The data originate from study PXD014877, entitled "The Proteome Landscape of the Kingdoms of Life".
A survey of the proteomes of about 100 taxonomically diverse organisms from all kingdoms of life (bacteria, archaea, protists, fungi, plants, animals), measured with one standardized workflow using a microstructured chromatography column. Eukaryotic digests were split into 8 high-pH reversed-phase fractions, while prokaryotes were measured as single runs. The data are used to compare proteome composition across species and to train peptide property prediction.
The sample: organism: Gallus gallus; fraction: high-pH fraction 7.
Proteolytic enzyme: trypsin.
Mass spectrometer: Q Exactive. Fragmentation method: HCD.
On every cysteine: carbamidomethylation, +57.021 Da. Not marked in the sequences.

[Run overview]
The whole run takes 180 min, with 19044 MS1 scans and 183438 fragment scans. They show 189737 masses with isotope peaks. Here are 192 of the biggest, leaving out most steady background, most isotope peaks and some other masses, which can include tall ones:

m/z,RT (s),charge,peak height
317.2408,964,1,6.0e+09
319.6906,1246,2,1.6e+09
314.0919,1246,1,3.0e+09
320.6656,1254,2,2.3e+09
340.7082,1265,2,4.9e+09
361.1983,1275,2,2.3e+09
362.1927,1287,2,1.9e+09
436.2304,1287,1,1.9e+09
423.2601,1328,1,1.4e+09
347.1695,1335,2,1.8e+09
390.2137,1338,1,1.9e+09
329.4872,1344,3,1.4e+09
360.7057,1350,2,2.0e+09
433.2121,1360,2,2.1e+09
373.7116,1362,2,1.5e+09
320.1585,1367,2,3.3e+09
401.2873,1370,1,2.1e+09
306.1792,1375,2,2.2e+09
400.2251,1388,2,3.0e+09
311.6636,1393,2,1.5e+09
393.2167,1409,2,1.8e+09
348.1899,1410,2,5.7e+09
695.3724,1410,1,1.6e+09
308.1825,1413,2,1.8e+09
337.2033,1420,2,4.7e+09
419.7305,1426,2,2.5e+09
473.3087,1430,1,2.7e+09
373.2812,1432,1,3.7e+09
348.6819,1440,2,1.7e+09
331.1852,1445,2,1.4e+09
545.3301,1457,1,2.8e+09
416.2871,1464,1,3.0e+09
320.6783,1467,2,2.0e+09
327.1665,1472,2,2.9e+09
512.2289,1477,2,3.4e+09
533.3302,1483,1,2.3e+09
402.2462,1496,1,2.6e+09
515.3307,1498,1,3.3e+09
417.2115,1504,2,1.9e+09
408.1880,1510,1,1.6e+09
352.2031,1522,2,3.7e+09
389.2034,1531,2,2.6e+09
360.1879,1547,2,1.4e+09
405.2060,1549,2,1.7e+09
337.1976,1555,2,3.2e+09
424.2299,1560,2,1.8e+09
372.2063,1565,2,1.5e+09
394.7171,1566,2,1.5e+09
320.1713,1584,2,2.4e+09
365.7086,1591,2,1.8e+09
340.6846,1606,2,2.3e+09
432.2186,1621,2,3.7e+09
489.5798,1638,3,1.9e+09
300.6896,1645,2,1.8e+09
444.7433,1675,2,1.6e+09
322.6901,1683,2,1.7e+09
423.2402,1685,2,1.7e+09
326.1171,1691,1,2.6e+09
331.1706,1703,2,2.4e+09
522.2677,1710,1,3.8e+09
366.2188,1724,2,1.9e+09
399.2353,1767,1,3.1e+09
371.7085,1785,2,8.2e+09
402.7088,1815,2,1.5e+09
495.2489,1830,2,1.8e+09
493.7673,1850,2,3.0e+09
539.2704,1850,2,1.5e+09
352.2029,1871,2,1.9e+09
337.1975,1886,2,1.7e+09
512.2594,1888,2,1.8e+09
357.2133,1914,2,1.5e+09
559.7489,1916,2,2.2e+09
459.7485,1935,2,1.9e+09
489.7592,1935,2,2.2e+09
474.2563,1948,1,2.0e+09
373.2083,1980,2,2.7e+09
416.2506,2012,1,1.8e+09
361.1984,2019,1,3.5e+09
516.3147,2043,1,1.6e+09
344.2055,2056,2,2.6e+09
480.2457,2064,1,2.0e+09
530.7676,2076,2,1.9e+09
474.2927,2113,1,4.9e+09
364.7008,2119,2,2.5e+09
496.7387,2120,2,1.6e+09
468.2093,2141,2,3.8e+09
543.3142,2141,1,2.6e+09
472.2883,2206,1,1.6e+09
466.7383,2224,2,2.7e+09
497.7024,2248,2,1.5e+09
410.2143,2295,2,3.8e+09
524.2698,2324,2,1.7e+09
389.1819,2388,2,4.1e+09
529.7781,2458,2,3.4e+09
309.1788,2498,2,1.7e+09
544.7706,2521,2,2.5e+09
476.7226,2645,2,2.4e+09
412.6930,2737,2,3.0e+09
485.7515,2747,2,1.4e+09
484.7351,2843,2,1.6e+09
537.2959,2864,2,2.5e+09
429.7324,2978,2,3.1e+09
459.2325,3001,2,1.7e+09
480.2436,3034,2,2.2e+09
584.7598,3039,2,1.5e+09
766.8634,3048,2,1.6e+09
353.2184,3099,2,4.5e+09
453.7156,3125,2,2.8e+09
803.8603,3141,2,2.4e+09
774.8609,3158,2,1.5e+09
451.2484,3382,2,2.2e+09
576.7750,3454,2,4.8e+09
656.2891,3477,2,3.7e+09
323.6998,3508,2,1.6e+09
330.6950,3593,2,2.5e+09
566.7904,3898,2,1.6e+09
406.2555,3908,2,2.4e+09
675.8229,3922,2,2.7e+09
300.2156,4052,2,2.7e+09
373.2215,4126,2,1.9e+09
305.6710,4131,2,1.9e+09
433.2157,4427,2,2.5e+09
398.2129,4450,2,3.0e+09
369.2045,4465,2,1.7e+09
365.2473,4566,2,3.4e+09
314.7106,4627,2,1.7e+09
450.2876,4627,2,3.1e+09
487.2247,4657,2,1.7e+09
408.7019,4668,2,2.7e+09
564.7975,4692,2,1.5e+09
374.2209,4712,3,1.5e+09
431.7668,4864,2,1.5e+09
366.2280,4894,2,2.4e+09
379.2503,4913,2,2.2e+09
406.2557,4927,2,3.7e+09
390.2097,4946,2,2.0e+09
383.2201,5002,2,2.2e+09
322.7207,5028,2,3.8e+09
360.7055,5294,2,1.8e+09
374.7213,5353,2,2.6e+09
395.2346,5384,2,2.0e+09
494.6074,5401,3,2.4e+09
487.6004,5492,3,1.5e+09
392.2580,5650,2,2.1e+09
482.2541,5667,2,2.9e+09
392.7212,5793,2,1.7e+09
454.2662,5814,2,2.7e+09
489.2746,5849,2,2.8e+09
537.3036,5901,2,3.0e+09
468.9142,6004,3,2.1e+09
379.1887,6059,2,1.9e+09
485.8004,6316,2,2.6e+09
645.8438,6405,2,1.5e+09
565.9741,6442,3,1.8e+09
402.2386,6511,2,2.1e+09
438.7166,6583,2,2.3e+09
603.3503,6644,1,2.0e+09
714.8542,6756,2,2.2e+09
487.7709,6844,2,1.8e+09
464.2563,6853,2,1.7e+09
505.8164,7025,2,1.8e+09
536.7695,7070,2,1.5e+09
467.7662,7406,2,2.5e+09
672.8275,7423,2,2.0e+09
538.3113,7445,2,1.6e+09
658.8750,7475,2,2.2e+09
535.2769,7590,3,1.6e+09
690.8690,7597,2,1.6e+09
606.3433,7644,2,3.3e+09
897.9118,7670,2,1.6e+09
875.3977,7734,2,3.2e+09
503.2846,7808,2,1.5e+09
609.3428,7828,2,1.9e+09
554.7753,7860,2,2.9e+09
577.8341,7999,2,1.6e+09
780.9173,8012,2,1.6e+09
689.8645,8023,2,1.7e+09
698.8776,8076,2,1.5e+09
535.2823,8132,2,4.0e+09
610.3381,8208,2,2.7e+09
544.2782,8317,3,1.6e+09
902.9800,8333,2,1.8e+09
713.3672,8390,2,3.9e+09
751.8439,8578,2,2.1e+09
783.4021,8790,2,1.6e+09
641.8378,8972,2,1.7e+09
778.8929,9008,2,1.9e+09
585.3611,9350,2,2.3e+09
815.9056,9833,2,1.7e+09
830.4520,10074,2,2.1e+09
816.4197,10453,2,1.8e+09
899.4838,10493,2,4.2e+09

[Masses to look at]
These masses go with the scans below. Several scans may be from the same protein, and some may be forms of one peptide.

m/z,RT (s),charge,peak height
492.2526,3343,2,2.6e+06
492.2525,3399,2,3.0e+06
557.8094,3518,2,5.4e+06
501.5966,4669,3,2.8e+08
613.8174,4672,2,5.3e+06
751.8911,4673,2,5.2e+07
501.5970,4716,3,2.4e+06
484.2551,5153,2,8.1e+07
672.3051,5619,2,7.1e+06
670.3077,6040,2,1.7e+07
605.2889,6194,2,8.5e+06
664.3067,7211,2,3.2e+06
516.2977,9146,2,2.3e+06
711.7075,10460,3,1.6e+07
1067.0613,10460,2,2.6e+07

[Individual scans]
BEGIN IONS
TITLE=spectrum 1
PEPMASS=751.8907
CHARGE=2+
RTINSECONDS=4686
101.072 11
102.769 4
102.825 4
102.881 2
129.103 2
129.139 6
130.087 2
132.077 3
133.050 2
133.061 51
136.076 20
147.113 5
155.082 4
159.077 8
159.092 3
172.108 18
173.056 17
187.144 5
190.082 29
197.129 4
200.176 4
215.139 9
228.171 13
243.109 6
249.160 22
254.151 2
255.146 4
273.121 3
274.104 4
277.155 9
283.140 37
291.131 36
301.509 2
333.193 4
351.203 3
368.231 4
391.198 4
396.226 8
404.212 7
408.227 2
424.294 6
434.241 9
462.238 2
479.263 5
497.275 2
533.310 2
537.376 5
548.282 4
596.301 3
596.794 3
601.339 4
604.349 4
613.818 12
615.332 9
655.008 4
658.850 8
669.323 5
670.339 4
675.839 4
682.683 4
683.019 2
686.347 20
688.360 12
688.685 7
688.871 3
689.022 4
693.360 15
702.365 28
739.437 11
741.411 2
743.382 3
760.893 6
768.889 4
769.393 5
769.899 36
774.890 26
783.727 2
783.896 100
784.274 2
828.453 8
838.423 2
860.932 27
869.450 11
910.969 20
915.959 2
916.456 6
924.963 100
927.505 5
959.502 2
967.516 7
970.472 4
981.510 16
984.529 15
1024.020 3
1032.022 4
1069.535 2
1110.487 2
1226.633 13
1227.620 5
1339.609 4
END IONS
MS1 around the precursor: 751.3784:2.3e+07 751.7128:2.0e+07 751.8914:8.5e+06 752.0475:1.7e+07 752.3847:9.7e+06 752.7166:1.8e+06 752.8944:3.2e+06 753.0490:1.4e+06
Best hit: YINQGVSHAVTWK
ID confidence: strong, 90%
Marked peaks: 101.072 Imm-Q, 129.103 y1-H2O, 130.087 y1-NH3, 136.076 Imm-Y, 147.113 y1, 159.092 Imm-W, 249.160 a2, 277.155 b2, 333.193 y2, 391.198 b3, 434.241 y3, 533.310 y4, 548.282 y10-NH3^2, 604.349 y5, 613.818 y11^2, 741.411 y6, 743.382 parent-NH3^2, 927.505 y8, 970.472 b9, 984.529 y9, 1226.633 y11

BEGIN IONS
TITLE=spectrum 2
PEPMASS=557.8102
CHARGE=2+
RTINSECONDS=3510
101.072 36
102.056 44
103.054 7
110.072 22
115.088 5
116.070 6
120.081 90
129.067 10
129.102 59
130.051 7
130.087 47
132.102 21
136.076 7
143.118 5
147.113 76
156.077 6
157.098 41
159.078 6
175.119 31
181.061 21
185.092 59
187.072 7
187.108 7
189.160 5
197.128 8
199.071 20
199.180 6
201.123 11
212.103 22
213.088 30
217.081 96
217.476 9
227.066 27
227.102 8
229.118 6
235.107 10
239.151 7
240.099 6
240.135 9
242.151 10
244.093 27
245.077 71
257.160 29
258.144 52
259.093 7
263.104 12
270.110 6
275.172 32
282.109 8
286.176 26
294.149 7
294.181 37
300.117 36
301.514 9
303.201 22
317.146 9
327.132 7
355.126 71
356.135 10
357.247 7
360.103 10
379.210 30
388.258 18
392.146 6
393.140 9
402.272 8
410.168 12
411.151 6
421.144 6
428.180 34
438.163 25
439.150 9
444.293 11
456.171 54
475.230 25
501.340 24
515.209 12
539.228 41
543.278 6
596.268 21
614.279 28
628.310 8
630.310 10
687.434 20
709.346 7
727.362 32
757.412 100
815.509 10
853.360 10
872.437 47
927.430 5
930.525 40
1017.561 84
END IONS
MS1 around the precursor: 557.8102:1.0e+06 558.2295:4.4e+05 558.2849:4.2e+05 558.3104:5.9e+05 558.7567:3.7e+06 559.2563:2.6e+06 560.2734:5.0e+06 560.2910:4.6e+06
Best hit: PSDQSVLIQK
ID confidence: very strong, 99%
Marked peaks: 101.072 Imm-Q, 129.102 y1-H2O, 130.087 y1-NH3, 147.113 y1, 157.098 a2, 185.092 b2, 257.160 y2-H2O, 258.144 y2-NH3, 275.172 y2, 282.109 b3-H2O, 300.117 b3, 388.258 y3, 410.168 b4-H2O, 411.151 b4-NH3, 428.180 b4, 501.340 y4, 515.209 b5, 596.268 b6-H2O, 614.279 b6, 687.434 y6, 709.346 b7-H2O, 727.362 b7, 815.509 y7, 930.525 y8, 1017.561 y9

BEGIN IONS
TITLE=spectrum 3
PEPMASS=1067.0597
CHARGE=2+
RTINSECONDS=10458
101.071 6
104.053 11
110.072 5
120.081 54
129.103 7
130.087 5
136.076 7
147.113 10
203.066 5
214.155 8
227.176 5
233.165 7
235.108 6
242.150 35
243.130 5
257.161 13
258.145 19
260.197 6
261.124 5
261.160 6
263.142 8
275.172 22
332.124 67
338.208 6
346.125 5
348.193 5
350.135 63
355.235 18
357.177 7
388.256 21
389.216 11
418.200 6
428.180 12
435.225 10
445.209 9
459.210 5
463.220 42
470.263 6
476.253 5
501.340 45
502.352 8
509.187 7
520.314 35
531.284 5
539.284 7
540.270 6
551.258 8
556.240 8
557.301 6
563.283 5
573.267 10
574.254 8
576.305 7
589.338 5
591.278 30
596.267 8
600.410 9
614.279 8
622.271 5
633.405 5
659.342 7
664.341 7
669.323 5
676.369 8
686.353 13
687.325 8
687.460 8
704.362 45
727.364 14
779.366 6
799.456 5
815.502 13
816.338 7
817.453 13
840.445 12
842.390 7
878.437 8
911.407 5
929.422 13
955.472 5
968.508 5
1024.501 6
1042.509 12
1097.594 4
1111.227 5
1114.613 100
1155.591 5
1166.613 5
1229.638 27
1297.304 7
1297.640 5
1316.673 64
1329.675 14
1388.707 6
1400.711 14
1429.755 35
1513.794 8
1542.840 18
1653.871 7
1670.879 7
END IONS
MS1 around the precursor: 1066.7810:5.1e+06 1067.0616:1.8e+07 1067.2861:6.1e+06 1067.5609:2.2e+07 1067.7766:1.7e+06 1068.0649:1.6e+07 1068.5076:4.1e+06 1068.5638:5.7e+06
Compared with scan 2, the neutral mass is about 1018.50 Da heavier. Shared peaks include scan 2's y1, y2, y3, y4 and y7.
Best hit: DSFIQLLSDPSDQSVLIQK
ID confidence: very strong, 99%
Marked peaks: 101.071 Imm-Q, 120.081 Imm-F, 129.103 y1-H2O, 130.087 y1-NH3, 147.113 y1, 203.066 b2, 214.155 internal-IQ-CO, 227.176 internal-LL, 233.165 internal-FI-CO, 235.108 internal-SF, 242.150 internal-IQ, 257.161 y2-H2O, 258.145 y2-NH3, 261.160 internal-FI, 275.172 y2, 332.124 b3-H2O, 348.193 internal-SFI, 350.135 b3, 355.235 internal-IQL, 388.256 y3, 389.216 internal-FIQ, 428.180 internal-PSDQ, 435.225 a4, 445.209 b4-H2O, 463.220 b4, 476.253 internal-SFIQ, 501.340 y4, 563.283 a5, 573.267 b5-H2O, 574.254 b5-NH3, 591.278 b5, 600.410 y5, 614.279 internal-PSDQSV, 676.369 a6, 686.353 b6-H2O, 704.362 b6, 815.502 y7, 817.453 b7, 1097.594 y10-NH3, 1114.613 y10, 1229.638 y11, 1316.673 y12, 1429.755 y13, 1542.840 y14, 1653.871 y15-NH3
Another precursor seems to contribute: YSEELLAYQEEFLPYIK (2+, m/z 1068.04): 260.197 y2, 509.187 b4, 520.314 y4, 622.271 b5, 1166.613 y9, 1329.675 y10, 1400.711 y11, 1513.794 y12

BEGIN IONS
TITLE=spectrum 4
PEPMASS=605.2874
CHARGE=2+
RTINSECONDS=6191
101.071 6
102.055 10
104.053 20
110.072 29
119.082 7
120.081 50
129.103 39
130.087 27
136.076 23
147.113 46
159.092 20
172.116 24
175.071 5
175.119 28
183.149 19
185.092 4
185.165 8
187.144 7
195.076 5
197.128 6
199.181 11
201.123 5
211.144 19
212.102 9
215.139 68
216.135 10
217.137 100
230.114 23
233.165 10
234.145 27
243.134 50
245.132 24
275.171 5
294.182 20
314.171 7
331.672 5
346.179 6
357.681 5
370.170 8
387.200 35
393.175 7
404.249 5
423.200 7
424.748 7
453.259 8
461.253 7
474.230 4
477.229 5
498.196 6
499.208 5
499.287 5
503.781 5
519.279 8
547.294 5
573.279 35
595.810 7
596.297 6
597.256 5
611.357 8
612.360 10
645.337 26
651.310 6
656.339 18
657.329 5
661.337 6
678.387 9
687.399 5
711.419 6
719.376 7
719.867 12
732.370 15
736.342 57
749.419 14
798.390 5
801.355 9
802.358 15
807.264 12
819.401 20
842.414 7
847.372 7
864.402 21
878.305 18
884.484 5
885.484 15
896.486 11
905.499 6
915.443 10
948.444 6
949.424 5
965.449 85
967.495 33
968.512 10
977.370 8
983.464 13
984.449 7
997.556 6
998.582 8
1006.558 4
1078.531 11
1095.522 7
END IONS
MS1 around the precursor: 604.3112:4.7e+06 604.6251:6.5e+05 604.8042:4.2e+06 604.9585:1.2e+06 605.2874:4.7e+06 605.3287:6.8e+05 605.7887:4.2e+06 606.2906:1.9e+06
Best hit: MITQYWPDR
ID confidence: very strong, 99%
Marked peaks: 101.071 Imm-Q, 104.053 Imm-M, 136.076 Imm-Y, 159.092 Imm-W, 175.119 y1, 217.137 a2, 245.132 b2, 346.179 b3, 370.170 y3-NH3, 387.200 y3, 393.175 internal-TQY, 573.279 y4, 736.342 y5, 847.372 y6-NH3, 864.402 y6, 965.449 y7, 1078.531 y8

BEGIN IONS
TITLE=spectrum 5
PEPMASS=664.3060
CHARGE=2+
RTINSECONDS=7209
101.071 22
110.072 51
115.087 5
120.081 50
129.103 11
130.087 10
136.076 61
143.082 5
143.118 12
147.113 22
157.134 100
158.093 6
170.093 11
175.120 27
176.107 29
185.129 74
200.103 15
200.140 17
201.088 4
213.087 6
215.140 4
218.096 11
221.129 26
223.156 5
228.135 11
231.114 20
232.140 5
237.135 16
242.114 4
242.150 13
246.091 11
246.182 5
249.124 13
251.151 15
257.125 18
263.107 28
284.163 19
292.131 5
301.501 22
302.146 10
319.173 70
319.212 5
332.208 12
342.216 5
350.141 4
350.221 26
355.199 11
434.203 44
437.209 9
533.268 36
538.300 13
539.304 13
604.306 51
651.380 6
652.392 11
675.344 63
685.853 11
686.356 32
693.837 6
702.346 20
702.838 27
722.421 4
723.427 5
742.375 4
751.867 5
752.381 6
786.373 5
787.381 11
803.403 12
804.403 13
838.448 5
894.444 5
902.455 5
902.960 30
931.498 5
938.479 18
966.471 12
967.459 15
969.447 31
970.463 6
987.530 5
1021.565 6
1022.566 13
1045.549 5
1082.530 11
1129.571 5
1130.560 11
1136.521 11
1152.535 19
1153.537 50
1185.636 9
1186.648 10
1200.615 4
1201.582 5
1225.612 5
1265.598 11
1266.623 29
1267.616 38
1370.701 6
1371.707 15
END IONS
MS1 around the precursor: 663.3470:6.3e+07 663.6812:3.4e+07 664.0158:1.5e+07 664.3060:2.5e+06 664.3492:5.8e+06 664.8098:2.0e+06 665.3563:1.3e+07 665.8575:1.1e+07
Best hit: not identified

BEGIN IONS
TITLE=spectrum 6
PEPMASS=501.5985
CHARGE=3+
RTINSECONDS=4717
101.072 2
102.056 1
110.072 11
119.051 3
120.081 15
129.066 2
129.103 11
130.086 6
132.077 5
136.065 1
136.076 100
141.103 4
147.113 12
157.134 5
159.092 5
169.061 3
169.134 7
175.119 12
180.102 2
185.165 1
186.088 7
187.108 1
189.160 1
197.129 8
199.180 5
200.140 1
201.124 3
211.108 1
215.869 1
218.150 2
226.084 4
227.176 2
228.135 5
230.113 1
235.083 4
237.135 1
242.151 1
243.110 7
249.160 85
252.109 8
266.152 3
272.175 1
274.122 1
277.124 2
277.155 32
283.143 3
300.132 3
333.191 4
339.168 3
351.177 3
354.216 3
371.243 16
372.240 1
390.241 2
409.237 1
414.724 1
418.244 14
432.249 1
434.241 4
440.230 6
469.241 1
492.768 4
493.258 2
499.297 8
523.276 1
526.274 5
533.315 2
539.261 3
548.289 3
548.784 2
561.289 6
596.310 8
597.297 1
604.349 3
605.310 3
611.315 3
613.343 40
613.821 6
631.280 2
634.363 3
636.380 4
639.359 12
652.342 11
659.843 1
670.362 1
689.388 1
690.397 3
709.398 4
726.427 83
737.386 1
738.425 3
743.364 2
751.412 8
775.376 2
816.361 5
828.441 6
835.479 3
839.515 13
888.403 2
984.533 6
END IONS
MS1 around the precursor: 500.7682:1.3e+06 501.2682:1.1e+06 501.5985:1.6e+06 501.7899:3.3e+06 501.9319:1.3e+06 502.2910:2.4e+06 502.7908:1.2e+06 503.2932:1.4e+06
Same neutral mass as scan 1, in a different charge state. Recurring here: that scan's b2, y1, y2, y3, y4, y5, y9 and y11^2.
Best hit: YINQGVSHAVTWK
ID confidence: very strong, 99%
Marked peaks: 101.072 Imm-Q, 110.072 Imm-H, 129.103 y1-H2O, 130.086 y1-NH3, 136.076 Imm-Y, 147.113 y1, 159.092 Imm-W, 186.088 internal-QG, 187.108 internal-VS, 200.140 internal-IN-CO, 201.124 internal-VT, 228.135 internal-IN, 243.110 internal-NQ, 249.160 a2, 277.155 b2, 300.132 internal-NQG, 333.191 y2, 414.724 y7^2, 434.241 y3, 492.768 y9^2, 526.274 b10-H2O^2, 533.315 y4, 548.289 y10-NH3^2, 604.349 y5, 605.310 y11-NH3^2, 613.821 y11^2, 670.362 y12^2, 828.441 y7, 984.533 y9

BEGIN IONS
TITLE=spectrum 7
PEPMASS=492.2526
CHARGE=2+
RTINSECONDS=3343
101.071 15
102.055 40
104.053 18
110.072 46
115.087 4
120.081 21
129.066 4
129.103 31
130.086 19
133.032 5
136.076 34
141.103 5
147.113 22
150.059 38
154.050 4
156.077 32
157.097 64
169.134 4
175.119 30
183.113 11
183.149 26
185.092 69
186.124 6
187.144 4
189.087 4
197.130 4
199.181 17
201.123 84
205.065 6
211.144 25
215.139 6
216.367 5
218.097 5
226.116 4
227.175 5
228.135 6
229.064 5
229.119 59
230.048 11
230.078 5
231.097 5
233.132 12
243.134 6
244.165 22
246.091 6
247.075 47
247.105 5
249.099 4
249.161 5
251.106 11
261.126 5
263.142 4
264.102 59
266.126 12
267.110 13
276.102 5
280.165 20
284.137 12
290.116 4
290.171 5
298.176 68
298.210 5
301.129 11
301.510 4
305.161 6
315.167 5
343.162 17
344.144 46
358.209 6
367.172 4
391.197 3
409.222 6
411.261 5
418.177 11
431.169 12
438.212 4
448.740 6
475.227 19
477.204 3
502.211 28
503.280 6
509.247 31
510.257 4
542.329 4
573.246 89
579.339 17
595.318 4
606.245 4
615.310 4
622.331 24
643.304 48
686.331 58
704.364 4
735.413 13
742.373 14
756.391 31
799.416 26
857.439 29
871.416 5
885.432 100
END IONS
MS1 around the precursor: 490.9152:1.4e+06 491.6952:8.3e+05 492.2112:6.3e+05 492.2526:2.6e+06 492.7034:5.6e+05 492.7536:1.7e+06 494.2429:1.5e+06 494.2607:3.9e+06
Best hit: SPLIAAM[Oxidation]QH
ID confidence: very strong, 99%
Marked peaks: 101.071 Imm-Q, 104.053 Imm-M, 110.072 Imm-H, 156.077 y1, 157.097 a2, 185.092 b2, 266.126 y2-H2O, 267.110 y2-NH3, 280.165 b3-H2O, 284.137 y2, 290.116 internal-AAM[Oxidation], 298.176 b3, 298.210 internal-LIA, 367.172 y3-CH4SO, 411.261 b4, 418.177 internal-AAM[Oxidation]Q, 431.169 y3, 438.212 y4-CH4SO, 448.740 y8^2, 502.211 y4, 509.247 y5-CH4SO, 573.246 y5, 622.331 y6-CH4SO, 686.331 y6, 735.413 y7-CH4SO, 799.416 y7

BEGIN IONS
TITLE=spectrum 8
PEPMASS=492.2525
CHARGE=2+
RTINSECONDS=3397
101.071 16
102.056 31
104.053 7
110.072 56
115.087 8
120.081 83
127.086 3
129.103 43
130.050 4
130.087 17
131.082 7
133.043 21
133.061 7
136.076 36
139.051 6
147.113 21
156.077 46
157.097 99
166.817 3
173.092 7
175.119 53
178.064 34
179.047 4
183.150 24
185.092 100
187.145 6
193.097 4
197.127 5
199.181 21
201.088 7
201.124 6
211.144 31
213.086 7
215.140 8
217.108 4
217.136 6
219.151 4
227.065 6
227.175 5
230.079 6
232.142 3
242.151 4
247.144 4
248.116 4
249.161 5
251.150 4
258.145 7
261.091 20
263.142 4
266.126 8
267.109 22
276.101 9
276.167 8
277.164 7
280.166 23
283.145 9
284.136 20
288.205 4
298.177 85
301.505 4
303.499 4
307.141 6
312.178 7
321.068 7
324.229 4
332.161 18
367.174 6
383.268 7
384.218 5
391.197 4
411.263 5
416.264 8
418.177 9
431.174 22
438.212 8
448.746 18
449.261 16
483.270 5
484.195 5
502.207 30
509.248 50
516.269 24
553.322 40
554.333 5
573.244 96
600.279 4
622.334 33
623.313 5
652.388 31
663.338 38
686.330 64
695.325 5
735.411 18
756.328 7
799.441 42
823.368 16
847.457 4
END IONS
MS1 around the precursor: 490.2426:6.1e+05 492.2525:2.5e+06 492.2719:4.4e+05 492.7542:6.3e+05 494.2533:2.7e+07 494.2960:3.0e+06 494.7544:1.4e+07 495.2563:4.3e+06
The same precursor as scan 7. Shared peaks include scan 7's b3, b4, y1, y2, y3, y4, y5 and y6.
Best hit: SPLIAAM[Oxidation]QH
ID confidence: very strong, 99%
Marked peaks: 101.071 Imm-Q, 104.053 Imm-M, 110.072 Imm-H, 156.077 y1, 157.097 a2, 185.092 b2, 266.126 y2-H2O, 267.109 y2-NH3, 280.166 b3-H2O, 284.136 y2, 298.177 b3, 324.229 internal-PLI, 367.174 y3-CH4SO, 383.268 a4, 411.263 b4, 418.177 internal-AAM[Oxidation]Q, 431.174 y3, 438.212 y4-CH4SO, 484.195 y4-H2O, 502.207 y4, 509.248 y5-CH4SO, 573.244 y5, 622.334 y6-CH4SO, 686.330 y6

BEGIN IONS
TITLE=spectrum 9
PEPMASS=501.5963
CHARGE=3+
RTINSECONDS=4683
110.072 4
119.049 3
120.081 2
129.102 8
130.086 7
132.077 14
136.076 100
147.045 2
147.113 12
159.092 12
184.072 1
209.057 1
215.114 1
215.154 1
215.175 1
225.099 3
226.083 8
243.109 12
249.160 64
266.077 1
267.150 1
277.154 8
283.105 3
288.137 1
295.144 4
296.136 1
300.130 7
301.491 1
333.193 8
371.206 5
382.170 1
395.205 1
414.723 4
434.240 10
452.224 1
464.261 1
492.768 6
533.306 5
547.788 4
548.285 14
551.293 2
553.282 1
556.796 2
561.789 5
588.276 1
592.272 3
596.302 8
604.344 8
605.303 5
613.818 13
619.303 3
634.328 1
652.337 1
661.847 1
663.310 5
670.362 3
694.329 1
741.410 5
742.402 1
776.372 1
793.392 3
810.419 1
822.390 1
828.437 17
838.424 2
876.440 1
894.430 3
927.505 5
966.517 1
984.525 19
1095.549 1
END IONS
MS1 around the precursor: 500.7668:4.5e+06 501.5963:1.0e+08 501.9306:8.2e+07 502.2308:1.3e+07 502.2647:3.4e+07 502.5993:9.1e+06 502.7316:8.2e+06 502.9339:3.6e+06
The same neutral mass as scan 1, at another charge and at about the same time. The peaks in common include scan 1's y2, y3, y4, y5, y6, y8, y9 and y11^2.
Best hit: YINQGVSHAVTWK
ID confidence: very strong, 99%
Marked peaks: 110.072 Imm-H, 129.102 y1-H2O, 130.086 y1-NH3, 136.076 Imm-Y, 147.113 y1, 159.092 Imm-W, 215.114 internal-NQ-CO, 225.099 internal-SH, 243.109 internal-NQ, 249.160 a2, 277.154 b2, 288.137 internal-TW, 296.136 internal-SHA, 300.130 internal-NQG, 333.193 y2, 371.206 y6^2, 395.205 internal-VSHA, 414.723 y7^2, 434.240 y3, 464.261 y8^2, 492.768 y9^2, 533.306 y4, 547.788 y10-H2O^2, 548.285 y10-NH3^2, 556.796 y10^2, 604.344 y5, 605.303 y11-NH3^2, 613.818 y11^2, 661.847 y12-NH3^2, 670.362 y12^2, 741.410 y6, 810.419 y7-H2O, 828.437 y7, 927.505 y8, 966.517 y9-H2O, 984.525 y9, 1095.549 y10-NH3

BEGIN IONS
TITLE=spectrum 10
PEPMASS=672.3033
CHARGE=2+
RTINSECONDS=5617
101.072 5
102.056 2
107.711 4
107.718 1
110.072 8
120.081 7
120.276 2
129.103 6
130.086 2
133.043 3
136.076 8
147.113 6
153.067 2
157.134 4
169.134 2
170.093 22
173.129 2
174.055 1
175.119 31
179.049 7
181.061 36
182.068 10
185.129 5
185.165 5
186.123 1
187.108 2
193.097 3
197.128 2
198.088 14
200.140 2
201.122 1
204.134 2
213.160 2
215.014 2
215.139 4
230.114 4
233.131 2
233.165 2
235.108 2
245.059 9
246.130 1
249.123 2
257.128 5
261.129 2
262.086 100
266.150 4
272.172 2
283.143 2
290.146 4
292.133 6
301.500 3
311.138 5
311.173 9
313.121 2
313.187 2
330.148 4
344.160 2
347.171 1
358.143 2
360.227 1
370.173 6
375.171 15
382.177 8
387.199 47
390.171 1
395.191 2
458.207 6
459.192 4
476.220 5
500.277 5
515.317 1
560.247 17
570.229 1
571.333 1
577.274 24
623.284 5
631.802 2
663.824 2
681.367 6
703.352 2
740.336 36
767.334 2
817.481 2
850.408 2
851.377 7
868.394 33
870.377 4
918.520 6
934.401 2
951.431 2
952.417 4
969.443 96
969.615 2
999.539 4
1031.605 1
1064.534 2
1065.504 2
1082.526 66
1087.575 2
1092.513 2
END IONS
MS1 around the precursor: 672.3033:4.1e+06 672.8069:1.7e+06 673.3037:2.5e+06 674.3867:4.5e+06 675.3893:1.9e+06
Best hit: NM[Oxidation]ITQYW[Trp->Kynurenin]PDR
ID confidence: strong, 90%
Marked peaks: 101.072 Imm-Q, 136.076 Imm-Y, 175.119 y1, 197.128 internal-IT-H2O, 198.088 b2-CH4SO, 215.139 internal-IT, 230.114 internal-TQ, 233.131 internal-M[Oxidation]I-CO, 245.059 b2-NH3, 261.129 internal-M[Oxidation]I, 262.086 b2, 290.146 y2, 311.173 b3-CH4SO, 347.171 a3, 358.143 b3-NH3, 370.173 y3-NH3, 375.171 b3, 387.199 y3, 458.207 b4-H2O, 459.192 b4-NH3, 476.220 b4, 560.247 y4-NH3, 577.274 y4, 740.336 y5, 767.334 b6, 851.377 y6-NH3, 868.394 y6, 951.431 y7-H2O, 952.417 y7-NH3, 969.443 y7, 1065.504 y8-NH3, 1082.526 y8

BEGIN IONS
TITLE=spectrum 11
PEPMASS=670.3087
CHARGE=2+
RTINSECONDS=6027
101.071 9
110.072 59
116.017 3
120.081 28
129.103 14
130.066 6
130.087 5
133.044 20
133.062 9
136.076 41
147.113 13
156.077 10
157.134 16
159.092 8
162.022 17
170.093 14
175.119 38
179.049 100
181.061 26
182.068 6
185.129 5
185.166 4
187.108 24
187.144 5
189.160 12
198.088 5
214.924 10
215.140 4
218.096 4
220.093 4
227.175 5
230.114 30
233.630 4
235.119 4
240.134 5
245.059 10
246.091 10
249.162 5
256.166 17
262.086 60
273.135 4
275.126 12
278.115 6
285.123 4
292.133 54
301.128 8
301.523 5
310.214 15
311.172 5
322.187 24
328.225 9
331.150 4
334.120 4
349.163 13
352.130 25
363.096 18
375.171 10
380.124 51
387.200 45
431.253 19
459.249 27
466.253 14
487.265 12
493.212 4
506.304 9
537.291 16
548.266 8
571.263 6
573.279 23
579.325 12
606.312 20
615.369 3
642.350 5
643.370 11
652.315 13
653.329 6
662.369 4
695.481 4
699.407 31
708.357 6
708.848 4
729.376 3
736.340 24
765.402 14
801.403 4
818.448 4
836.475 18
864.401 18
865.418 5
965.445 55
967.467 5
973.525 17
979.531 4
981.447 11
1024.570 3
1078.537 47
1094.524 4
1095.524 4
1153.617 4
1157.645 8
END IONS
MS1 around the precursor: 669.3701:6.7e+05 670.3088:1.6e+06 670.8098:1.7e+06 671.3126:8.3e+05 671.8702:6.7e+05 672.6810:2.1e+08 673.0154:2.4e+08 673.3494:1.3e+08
Against scan 10, this peptide measures about 3.99 Da lighter. Shared peaks include scan 10's b2, b3, y1 and y3. Shifted by that mass: that scan's y4 to 573.279, y5 to 736.340, y6 to 864.401, y7 to 965.445, y8 to 1078.537.
Best hit: NM[Oxidation]ITQYWPDR
ID confidence: very strong, 99%
Marked peaks: 101.071 Imm-Q, 136.076 Imm-Y, 159.092 Imm-W, 175.119 y1, 198.088 b2-CH4SO, 245.059 b2-NH3, 262.086 b2, 311.172 b3-CH4SO, 375.171 b3, 387.200 y3, 573.279 y4, 736.340 y5, 864.401 y6, 965.445 y7, 1078.537 y8

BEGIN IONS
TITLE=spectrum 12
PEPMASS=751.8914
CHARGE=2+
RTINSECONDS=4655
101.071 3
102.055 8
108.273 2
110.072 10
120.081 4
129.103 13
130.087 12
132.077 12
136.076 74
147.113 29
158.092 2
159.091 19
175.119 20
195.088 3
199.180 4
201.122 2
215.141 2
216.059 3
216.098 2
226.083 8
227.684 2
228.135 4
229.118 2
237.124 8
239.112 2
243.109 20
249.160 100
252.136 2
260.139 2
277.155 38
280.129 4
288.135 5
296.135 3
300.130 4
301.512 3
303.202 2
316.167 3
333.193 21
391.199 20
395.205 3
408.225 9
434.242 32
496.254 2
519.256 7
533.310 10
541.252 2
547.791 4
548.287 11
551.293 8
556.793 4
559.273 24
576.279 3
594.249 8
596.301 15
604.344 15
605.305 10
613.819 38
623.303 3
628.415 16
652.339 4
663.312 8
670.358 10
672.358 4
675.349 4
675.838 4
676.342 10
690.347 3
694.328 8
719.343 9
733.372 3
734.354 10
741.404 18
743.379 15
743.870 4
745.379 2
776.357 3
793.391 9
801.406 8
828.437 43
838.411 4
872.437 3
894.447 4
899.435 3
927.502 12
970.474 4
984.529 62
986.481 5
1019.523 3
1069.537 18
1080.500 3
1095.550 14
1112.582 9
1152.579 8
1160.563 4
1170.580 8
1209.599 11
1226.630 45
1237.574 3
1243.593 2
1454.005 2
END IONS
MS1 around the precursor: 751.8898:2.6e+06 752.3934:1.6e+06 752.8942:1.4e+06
The same neutral mass as scan 9, at another charge and at about the same time. Recurring here: that scan's y5, y6, y7, y8, y9, y10^2, y11^2 and y12^2.
Best hit: YINQGVSHAVTWK
ID confidence: very strong, 99%
Marked peaks: 101.071 Imm-Q, 110.072 Imm-H, 129.103 y1-H2O, 130.087 y1-NH3, 136.076 Imm-Y, 147.113 y1, 159.091 Imm-W, 201.122 internal-VT, 228.135 internal-IN, 243.109 internal-NQ, 249.160 a2, 260.139 internal-TW-CO, 277.155 b2, 288.135 internal-TW, 296.135 internal-SHA, 300.130 internal-NQG, 316.167 y2-NH3, 333.193 y2, 391.199 b3, 395.205 internal-VSHA, 434.242 y3, 519.256 b4, 533.310 y4, 547.791 y10-H2O^2, 548.287 y10-NH3^2, 556.793 y10^2, 576.279 b5, 604.344 y5, 605.305 y11-NH3^2, 613.819 y11^2, 670.358 y12^2, 675.349 b6, 741.404 y6, 743.379 parent-NH3^2, 828.437 y7, 899.435 b8, 927.502 y8, 970.474 b9, 984.529 y9, 1069.537 b10, 1095.550 y10-NH3, 1112.582 y10, 1152.579 b11-H2O, 1170.580 b11, 1209.599 y11-NH3, 1226.630 y11

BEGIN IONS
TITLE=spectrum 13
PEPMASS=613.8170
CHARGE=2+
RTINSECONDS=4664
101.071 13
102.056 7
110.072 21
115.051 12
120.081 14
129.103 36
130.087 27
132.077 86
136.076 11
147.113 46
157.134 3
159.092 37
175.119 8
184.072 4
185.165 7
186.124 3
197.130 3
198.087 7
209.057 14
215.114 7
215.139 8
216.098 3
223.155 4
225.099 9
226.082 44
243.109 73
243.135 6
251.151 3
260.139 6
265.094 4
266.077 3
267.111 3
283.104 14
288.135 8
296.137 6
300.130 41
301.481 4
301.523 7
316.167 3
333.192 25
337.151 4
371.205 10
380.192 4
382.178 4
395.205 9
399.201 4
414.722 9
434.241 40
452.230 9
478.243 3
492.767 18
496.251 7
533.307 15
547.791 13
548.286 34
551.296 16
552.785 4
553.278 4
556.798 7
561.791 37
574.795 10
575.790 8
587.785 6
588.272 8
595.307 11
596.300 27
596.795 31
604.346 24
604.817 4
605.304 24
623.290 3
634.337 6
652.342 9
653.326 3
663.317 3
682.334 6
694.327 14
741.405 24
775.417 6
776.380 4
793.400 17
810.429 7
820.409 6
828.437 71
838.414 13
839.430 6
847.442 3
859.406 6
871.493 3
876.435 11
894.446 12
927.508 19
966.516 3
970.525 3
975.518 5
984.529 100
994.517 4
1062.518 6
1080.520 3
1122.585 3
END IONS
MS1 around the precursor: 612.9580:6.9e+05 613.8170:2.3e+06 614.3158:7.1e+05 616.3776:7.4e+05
Compared with scan 1, the neutral mass is about 276.15 Da lighter. The two peak together, so the shorter may have broken off the longer in the ion source. The peaks in common include that scan's y1, y2, y3, y4, y5, y6, y8 and y9. Shifted by that mass: scan 1's b9 to 694.327 (b7 here).
Best hit: NQGVSHAVTWK
ID confidence: very strong, 99%
Marked peaks: 101.071 Imm-Q, 110.072 Imm-H, 129.103 y1-H2O, 130.087 y1-NH3, 147.113 y1, 159.092 Imm-W, 215.114 a2, 225.099 b2-H2O, 226.082 b2-NH3, 243.109 b2, 260.139 internal-TW-CO, 283.104 b3-NH3, 288.135 internal-TW, 296.137 internal-SHA, 300.130 b3, 316.167 y2-NH3, 333.192 y2, 371.205 y6^2, 395.205 internal-VSHA, 399.201 b4, 414.722 y7^2, 434.241 y3, 492.767 y9^2, 533.307 y4, 547.791 y10-H2O^2, 548.286 y10-NH3^2, 556.798 y10^2, 604.346 y5, 604.817 parent-H2O^2, 605.304 parent-NH3^2, 623.290 b6, 694.327 b7, 741.405 y6, 793.400 b8, 810.429 y7-H2O, 828.437 y7, 876.435 b9-H2O, 894.446 b9, 927.508 y8, 966.516 y9-H2O, 984.529 y9, 1062.518 b10-H2O, 1080.520 b10

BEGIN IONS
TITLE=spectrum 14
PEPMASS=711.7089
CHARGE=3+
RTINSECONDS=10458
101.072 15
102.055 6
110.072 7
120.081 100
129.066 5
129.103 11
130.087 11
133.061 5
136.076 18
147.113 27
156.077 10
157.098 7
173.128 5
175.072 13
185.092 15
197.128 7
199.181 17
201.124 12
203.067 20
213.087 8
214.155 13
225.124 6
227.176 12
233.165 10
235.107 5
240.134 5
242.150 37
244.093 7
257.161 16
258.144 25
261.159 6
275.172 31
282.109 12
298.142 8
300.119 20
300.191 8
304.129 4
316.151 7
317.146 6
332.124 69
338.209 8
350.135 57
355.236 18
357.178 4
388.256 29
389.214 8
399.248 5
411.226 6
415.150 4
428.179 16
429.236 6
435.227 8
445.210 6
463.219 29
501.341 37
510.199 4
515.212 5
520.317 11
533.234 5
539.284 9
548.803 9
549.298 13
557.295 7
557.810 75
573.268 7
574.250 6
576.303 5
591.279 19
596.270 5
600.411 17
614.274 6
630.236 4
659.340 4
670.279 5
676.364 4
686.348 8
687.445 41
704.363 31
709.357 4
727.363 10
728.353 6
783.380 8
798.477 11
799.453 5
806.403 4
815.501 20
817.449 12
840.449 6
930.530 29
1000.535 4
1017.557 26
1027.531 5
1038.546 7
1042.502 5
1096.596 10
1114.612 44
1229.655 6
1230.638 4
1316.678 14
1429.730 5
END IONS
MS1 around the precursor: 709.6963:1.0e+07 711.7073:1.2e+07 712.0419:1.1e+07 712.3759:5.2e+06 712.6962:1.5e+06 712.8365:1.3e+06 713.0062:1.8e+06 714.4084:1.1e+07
The same neutral mass as scan 3, in a different charge state and at about the same time. Shared peaks include that scan's y1, y2, y3, y4, y5, y7, y10 and y12.
Best hit: DSFIQLLSDPSDQSVLIQK
ID confidence: very strong, 99%
Marked peaks: 101.072 Imm-Q, 120.081 Imm-F, 129.103 y1-H2O, 130.087 y1-NH3, 147.113 y1, 157.098 internal-PS-CO, 173.128 internal-LS-CO, 175.072 a2, 185.092 internal-PS, 199.181 internal-LL-CO, 201.124 internal-LS, 203.067 b2, 213.087 internal-DP, 214.155 internal-IQ-CO, 227.176 internal-LL, 233.165 internal-FI-CO, 235.107 internal-SF, 242.150 internal-IQ, 244.093 internal-DQ, 257.161 y2-H2O, 258.144 y2-NH3, 261.159 internal-FI, 275.172 y2, 282.109 internal-SDP-H2O, 298.142 internal-LSD-H2O, 300.119 internal-SDP, 300.191 internal-SVL, 316.151 internal-LSD, 332.124 b3-H2O, 350.135 b3, 355.236 internal-IQL, 388.256 y3, 399.248 y7-H2O^2, 415.150 internal-DPSD, 428.179 internal-PSDQ, 429.236 internal-LLSD, 435.227 a4, 445.210 b4-H2O, 463.219 b4, 501.341 y4, 515.212 internal-PSDQS, 548.803 y10-H2O^2, 549.298 y10-NH3^2, 557.810 y10^2, 573.268 b5-H2O, 574.250 b5-NH3, 591.279 b5, 600.411 y5, 676.364 a6, 686.348 b6-H2O, 687.445 y6, 704.363 b6, 798.477 y7-NH3, 815.501 y7, 817.449 b7, 930.530 y8, 1000.535 y9-NH3, 1017.557 y9, 1096.596 y10-H2O, 1114.612 y10, 1316.678 y12

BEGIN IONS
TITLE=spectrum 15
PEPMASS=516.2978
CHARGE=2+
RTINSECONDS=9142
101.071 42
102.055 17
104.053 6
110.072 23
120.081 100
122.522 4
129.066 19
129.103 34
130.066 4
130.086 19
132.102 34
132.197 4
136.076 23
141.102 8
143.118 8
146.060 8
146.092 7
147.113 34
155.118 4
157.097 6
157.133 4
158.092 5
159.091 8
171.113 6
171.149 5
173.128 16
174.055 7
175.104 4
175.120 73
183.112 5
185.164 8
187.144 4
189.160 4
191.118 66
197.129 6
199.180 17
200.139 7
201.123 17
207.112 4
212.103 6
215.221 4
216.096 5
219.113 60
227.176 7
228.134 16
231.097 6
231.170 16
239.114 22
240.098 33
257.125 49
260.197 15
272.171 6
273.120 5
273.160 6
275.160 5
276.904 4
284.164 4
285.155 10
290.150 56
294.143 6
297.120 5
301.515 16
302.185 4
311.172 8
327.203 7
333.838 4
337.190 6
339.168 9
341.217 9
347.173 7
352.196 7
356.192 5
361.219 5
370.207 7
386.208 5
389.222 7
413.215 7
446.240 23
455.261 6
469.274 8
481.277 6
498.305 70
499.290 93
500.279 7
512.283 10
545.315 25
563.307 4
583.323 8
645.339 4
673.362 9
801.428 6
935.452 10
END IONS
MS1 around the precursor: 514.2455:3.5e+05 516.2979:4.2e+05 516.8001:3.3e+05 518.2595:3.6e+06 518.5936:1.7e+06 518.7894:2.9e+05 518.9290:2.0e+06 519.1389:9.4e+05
Best hit: AFAVGVQQVL
ID confidence: very strong, 99%
Marked peaks: 101.071 Imm-Q, 120.081 Imm-F, 132.102 y1, 191.118 a2, 219.113 b2, 228.134 internal-AVG, 231.170 y2, 285.155 internal-GVQ, 290.150 b3, 327.203 internal-AVGV, 341.217 y3-H2O, 356.192 internal-VQQ, 389.222 b4, 413.215 internal-GVQQ, 446.240 b5, 455.261 internal-VQQV, 469.274 y4-H2O, 545.315 b6, 673.362 b7, 801.428 b8

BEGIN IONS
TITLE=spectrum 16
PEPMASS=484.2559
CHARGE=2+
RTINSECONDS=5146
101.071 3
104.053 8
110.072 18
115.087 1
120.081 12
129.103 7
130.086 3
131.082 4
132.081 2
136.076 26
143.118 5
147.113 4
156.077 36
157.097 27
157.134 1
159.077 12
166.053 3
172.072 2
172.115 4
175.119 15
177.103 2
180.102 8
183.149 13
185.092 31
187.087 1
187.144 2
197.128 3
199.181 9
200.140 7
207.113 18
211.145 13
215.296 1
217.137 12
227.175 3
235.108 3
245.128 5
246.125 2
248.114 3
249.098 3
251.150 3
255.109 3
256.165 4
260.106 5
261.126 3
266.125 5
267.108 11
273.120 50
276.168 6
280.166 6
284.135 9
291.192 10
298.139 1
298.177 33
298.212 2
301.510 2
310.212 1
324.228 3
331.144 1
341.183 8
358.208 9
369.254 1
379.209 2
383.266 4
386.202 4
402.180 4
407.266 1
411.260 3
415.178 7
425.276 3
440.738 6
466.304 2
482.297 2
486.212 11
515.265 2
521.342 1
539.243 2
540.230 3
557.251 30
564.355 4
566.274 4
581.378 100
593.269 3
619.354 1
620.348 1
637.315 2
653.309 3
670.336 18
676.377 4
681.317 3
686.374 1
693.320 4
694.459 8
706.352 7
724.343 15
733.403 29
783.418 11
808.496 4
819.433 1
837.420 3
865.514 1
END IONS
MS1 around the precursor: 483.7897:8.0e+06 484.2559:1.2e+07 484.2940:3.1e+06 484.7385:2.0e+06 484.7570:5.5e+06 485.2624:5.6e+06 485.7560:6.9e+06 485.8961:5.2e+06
Against scan 8, this peptide measures about 15.99 Da lighter. Shared peaks include that scan's b2, b3, b4, y1 and y2. Shifted by that mass: scan 8's y3 to 415.178, y4 to 486.212, y5 to 557.251, y6 to 670.336.
Best hit: SPLIAAMQH
ID confidence: very strong, 99%
Marked peaks: 101.071 Imm-Q, 104.053 Imm-M, 110.072 Imm-H, 156.077 y1, 157.097 a2, 185.092 b2, 256.165 internal-IAA, 266.125 y2-H2O, 267.108 y2-NH3, 280.166 b3-H2O, 284.135 y2, 298.177 b3, 298.212 internal-LIA, 324.228 internal-PLI, 331.144 internal-AMQ, 383.266 a4, 402.180 internal-AAMQ, 411.260 b4, 415.178 y3, 440.738 y8^2, 466.304 internal-PLIAA, 482.297 b5, 486.212 y4, 540.230 y5-NH3, 557.251 y5, 653.309 y6-NH3, 670.336 y6, 783.418 y7

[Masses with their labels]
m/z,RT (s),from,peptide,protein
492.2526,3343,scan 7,SPLIAAM[Oxidation]QH,IPO7
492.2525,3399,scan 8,SPLIAAM[Oxidation]QH,IPO7
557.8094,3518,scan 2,PSDQSVLIQK,IPO7
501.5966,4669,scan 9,YINQGVSHAVTWK,IPO7
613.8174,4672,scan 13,NQGVSHAVTWK,IPO7
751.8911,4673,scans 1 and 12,YINQGVSHAVTWK,IPO7
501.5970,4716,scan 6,YINQGVSHAVTWK,IPO7
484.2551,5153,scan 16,SPLIAAMQH,IPO7
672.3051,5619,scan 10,NM[Oxidation]ITQYW[Trp->Kynurenin]PDR,IPO7
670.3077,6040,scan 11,NM[Oxidation]ITQYWPDR,IPO7
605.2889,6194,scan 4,MITQYWPDR,IPO7
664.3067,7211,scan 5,unknown,-
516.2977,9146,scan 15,AFAVGVQQVL,IPO7
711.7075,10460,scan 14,DSFIQLLSDPSDQSVLIQK,IPO7
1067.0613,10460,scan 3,DSFIQLLSDPSDQSVLIQK,IPO7

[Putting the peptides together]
- Scans 1, 2, 3, 4, 6, 7, 8, 9, 10, 11, 12, 13, 14, 15 and 16: 8 peptides of Importin 7 (IPO7, F1NBA8). These scans cover residues 62-71, 168-176, 183-201, 295-304 and 328-340 of its 1038 residues.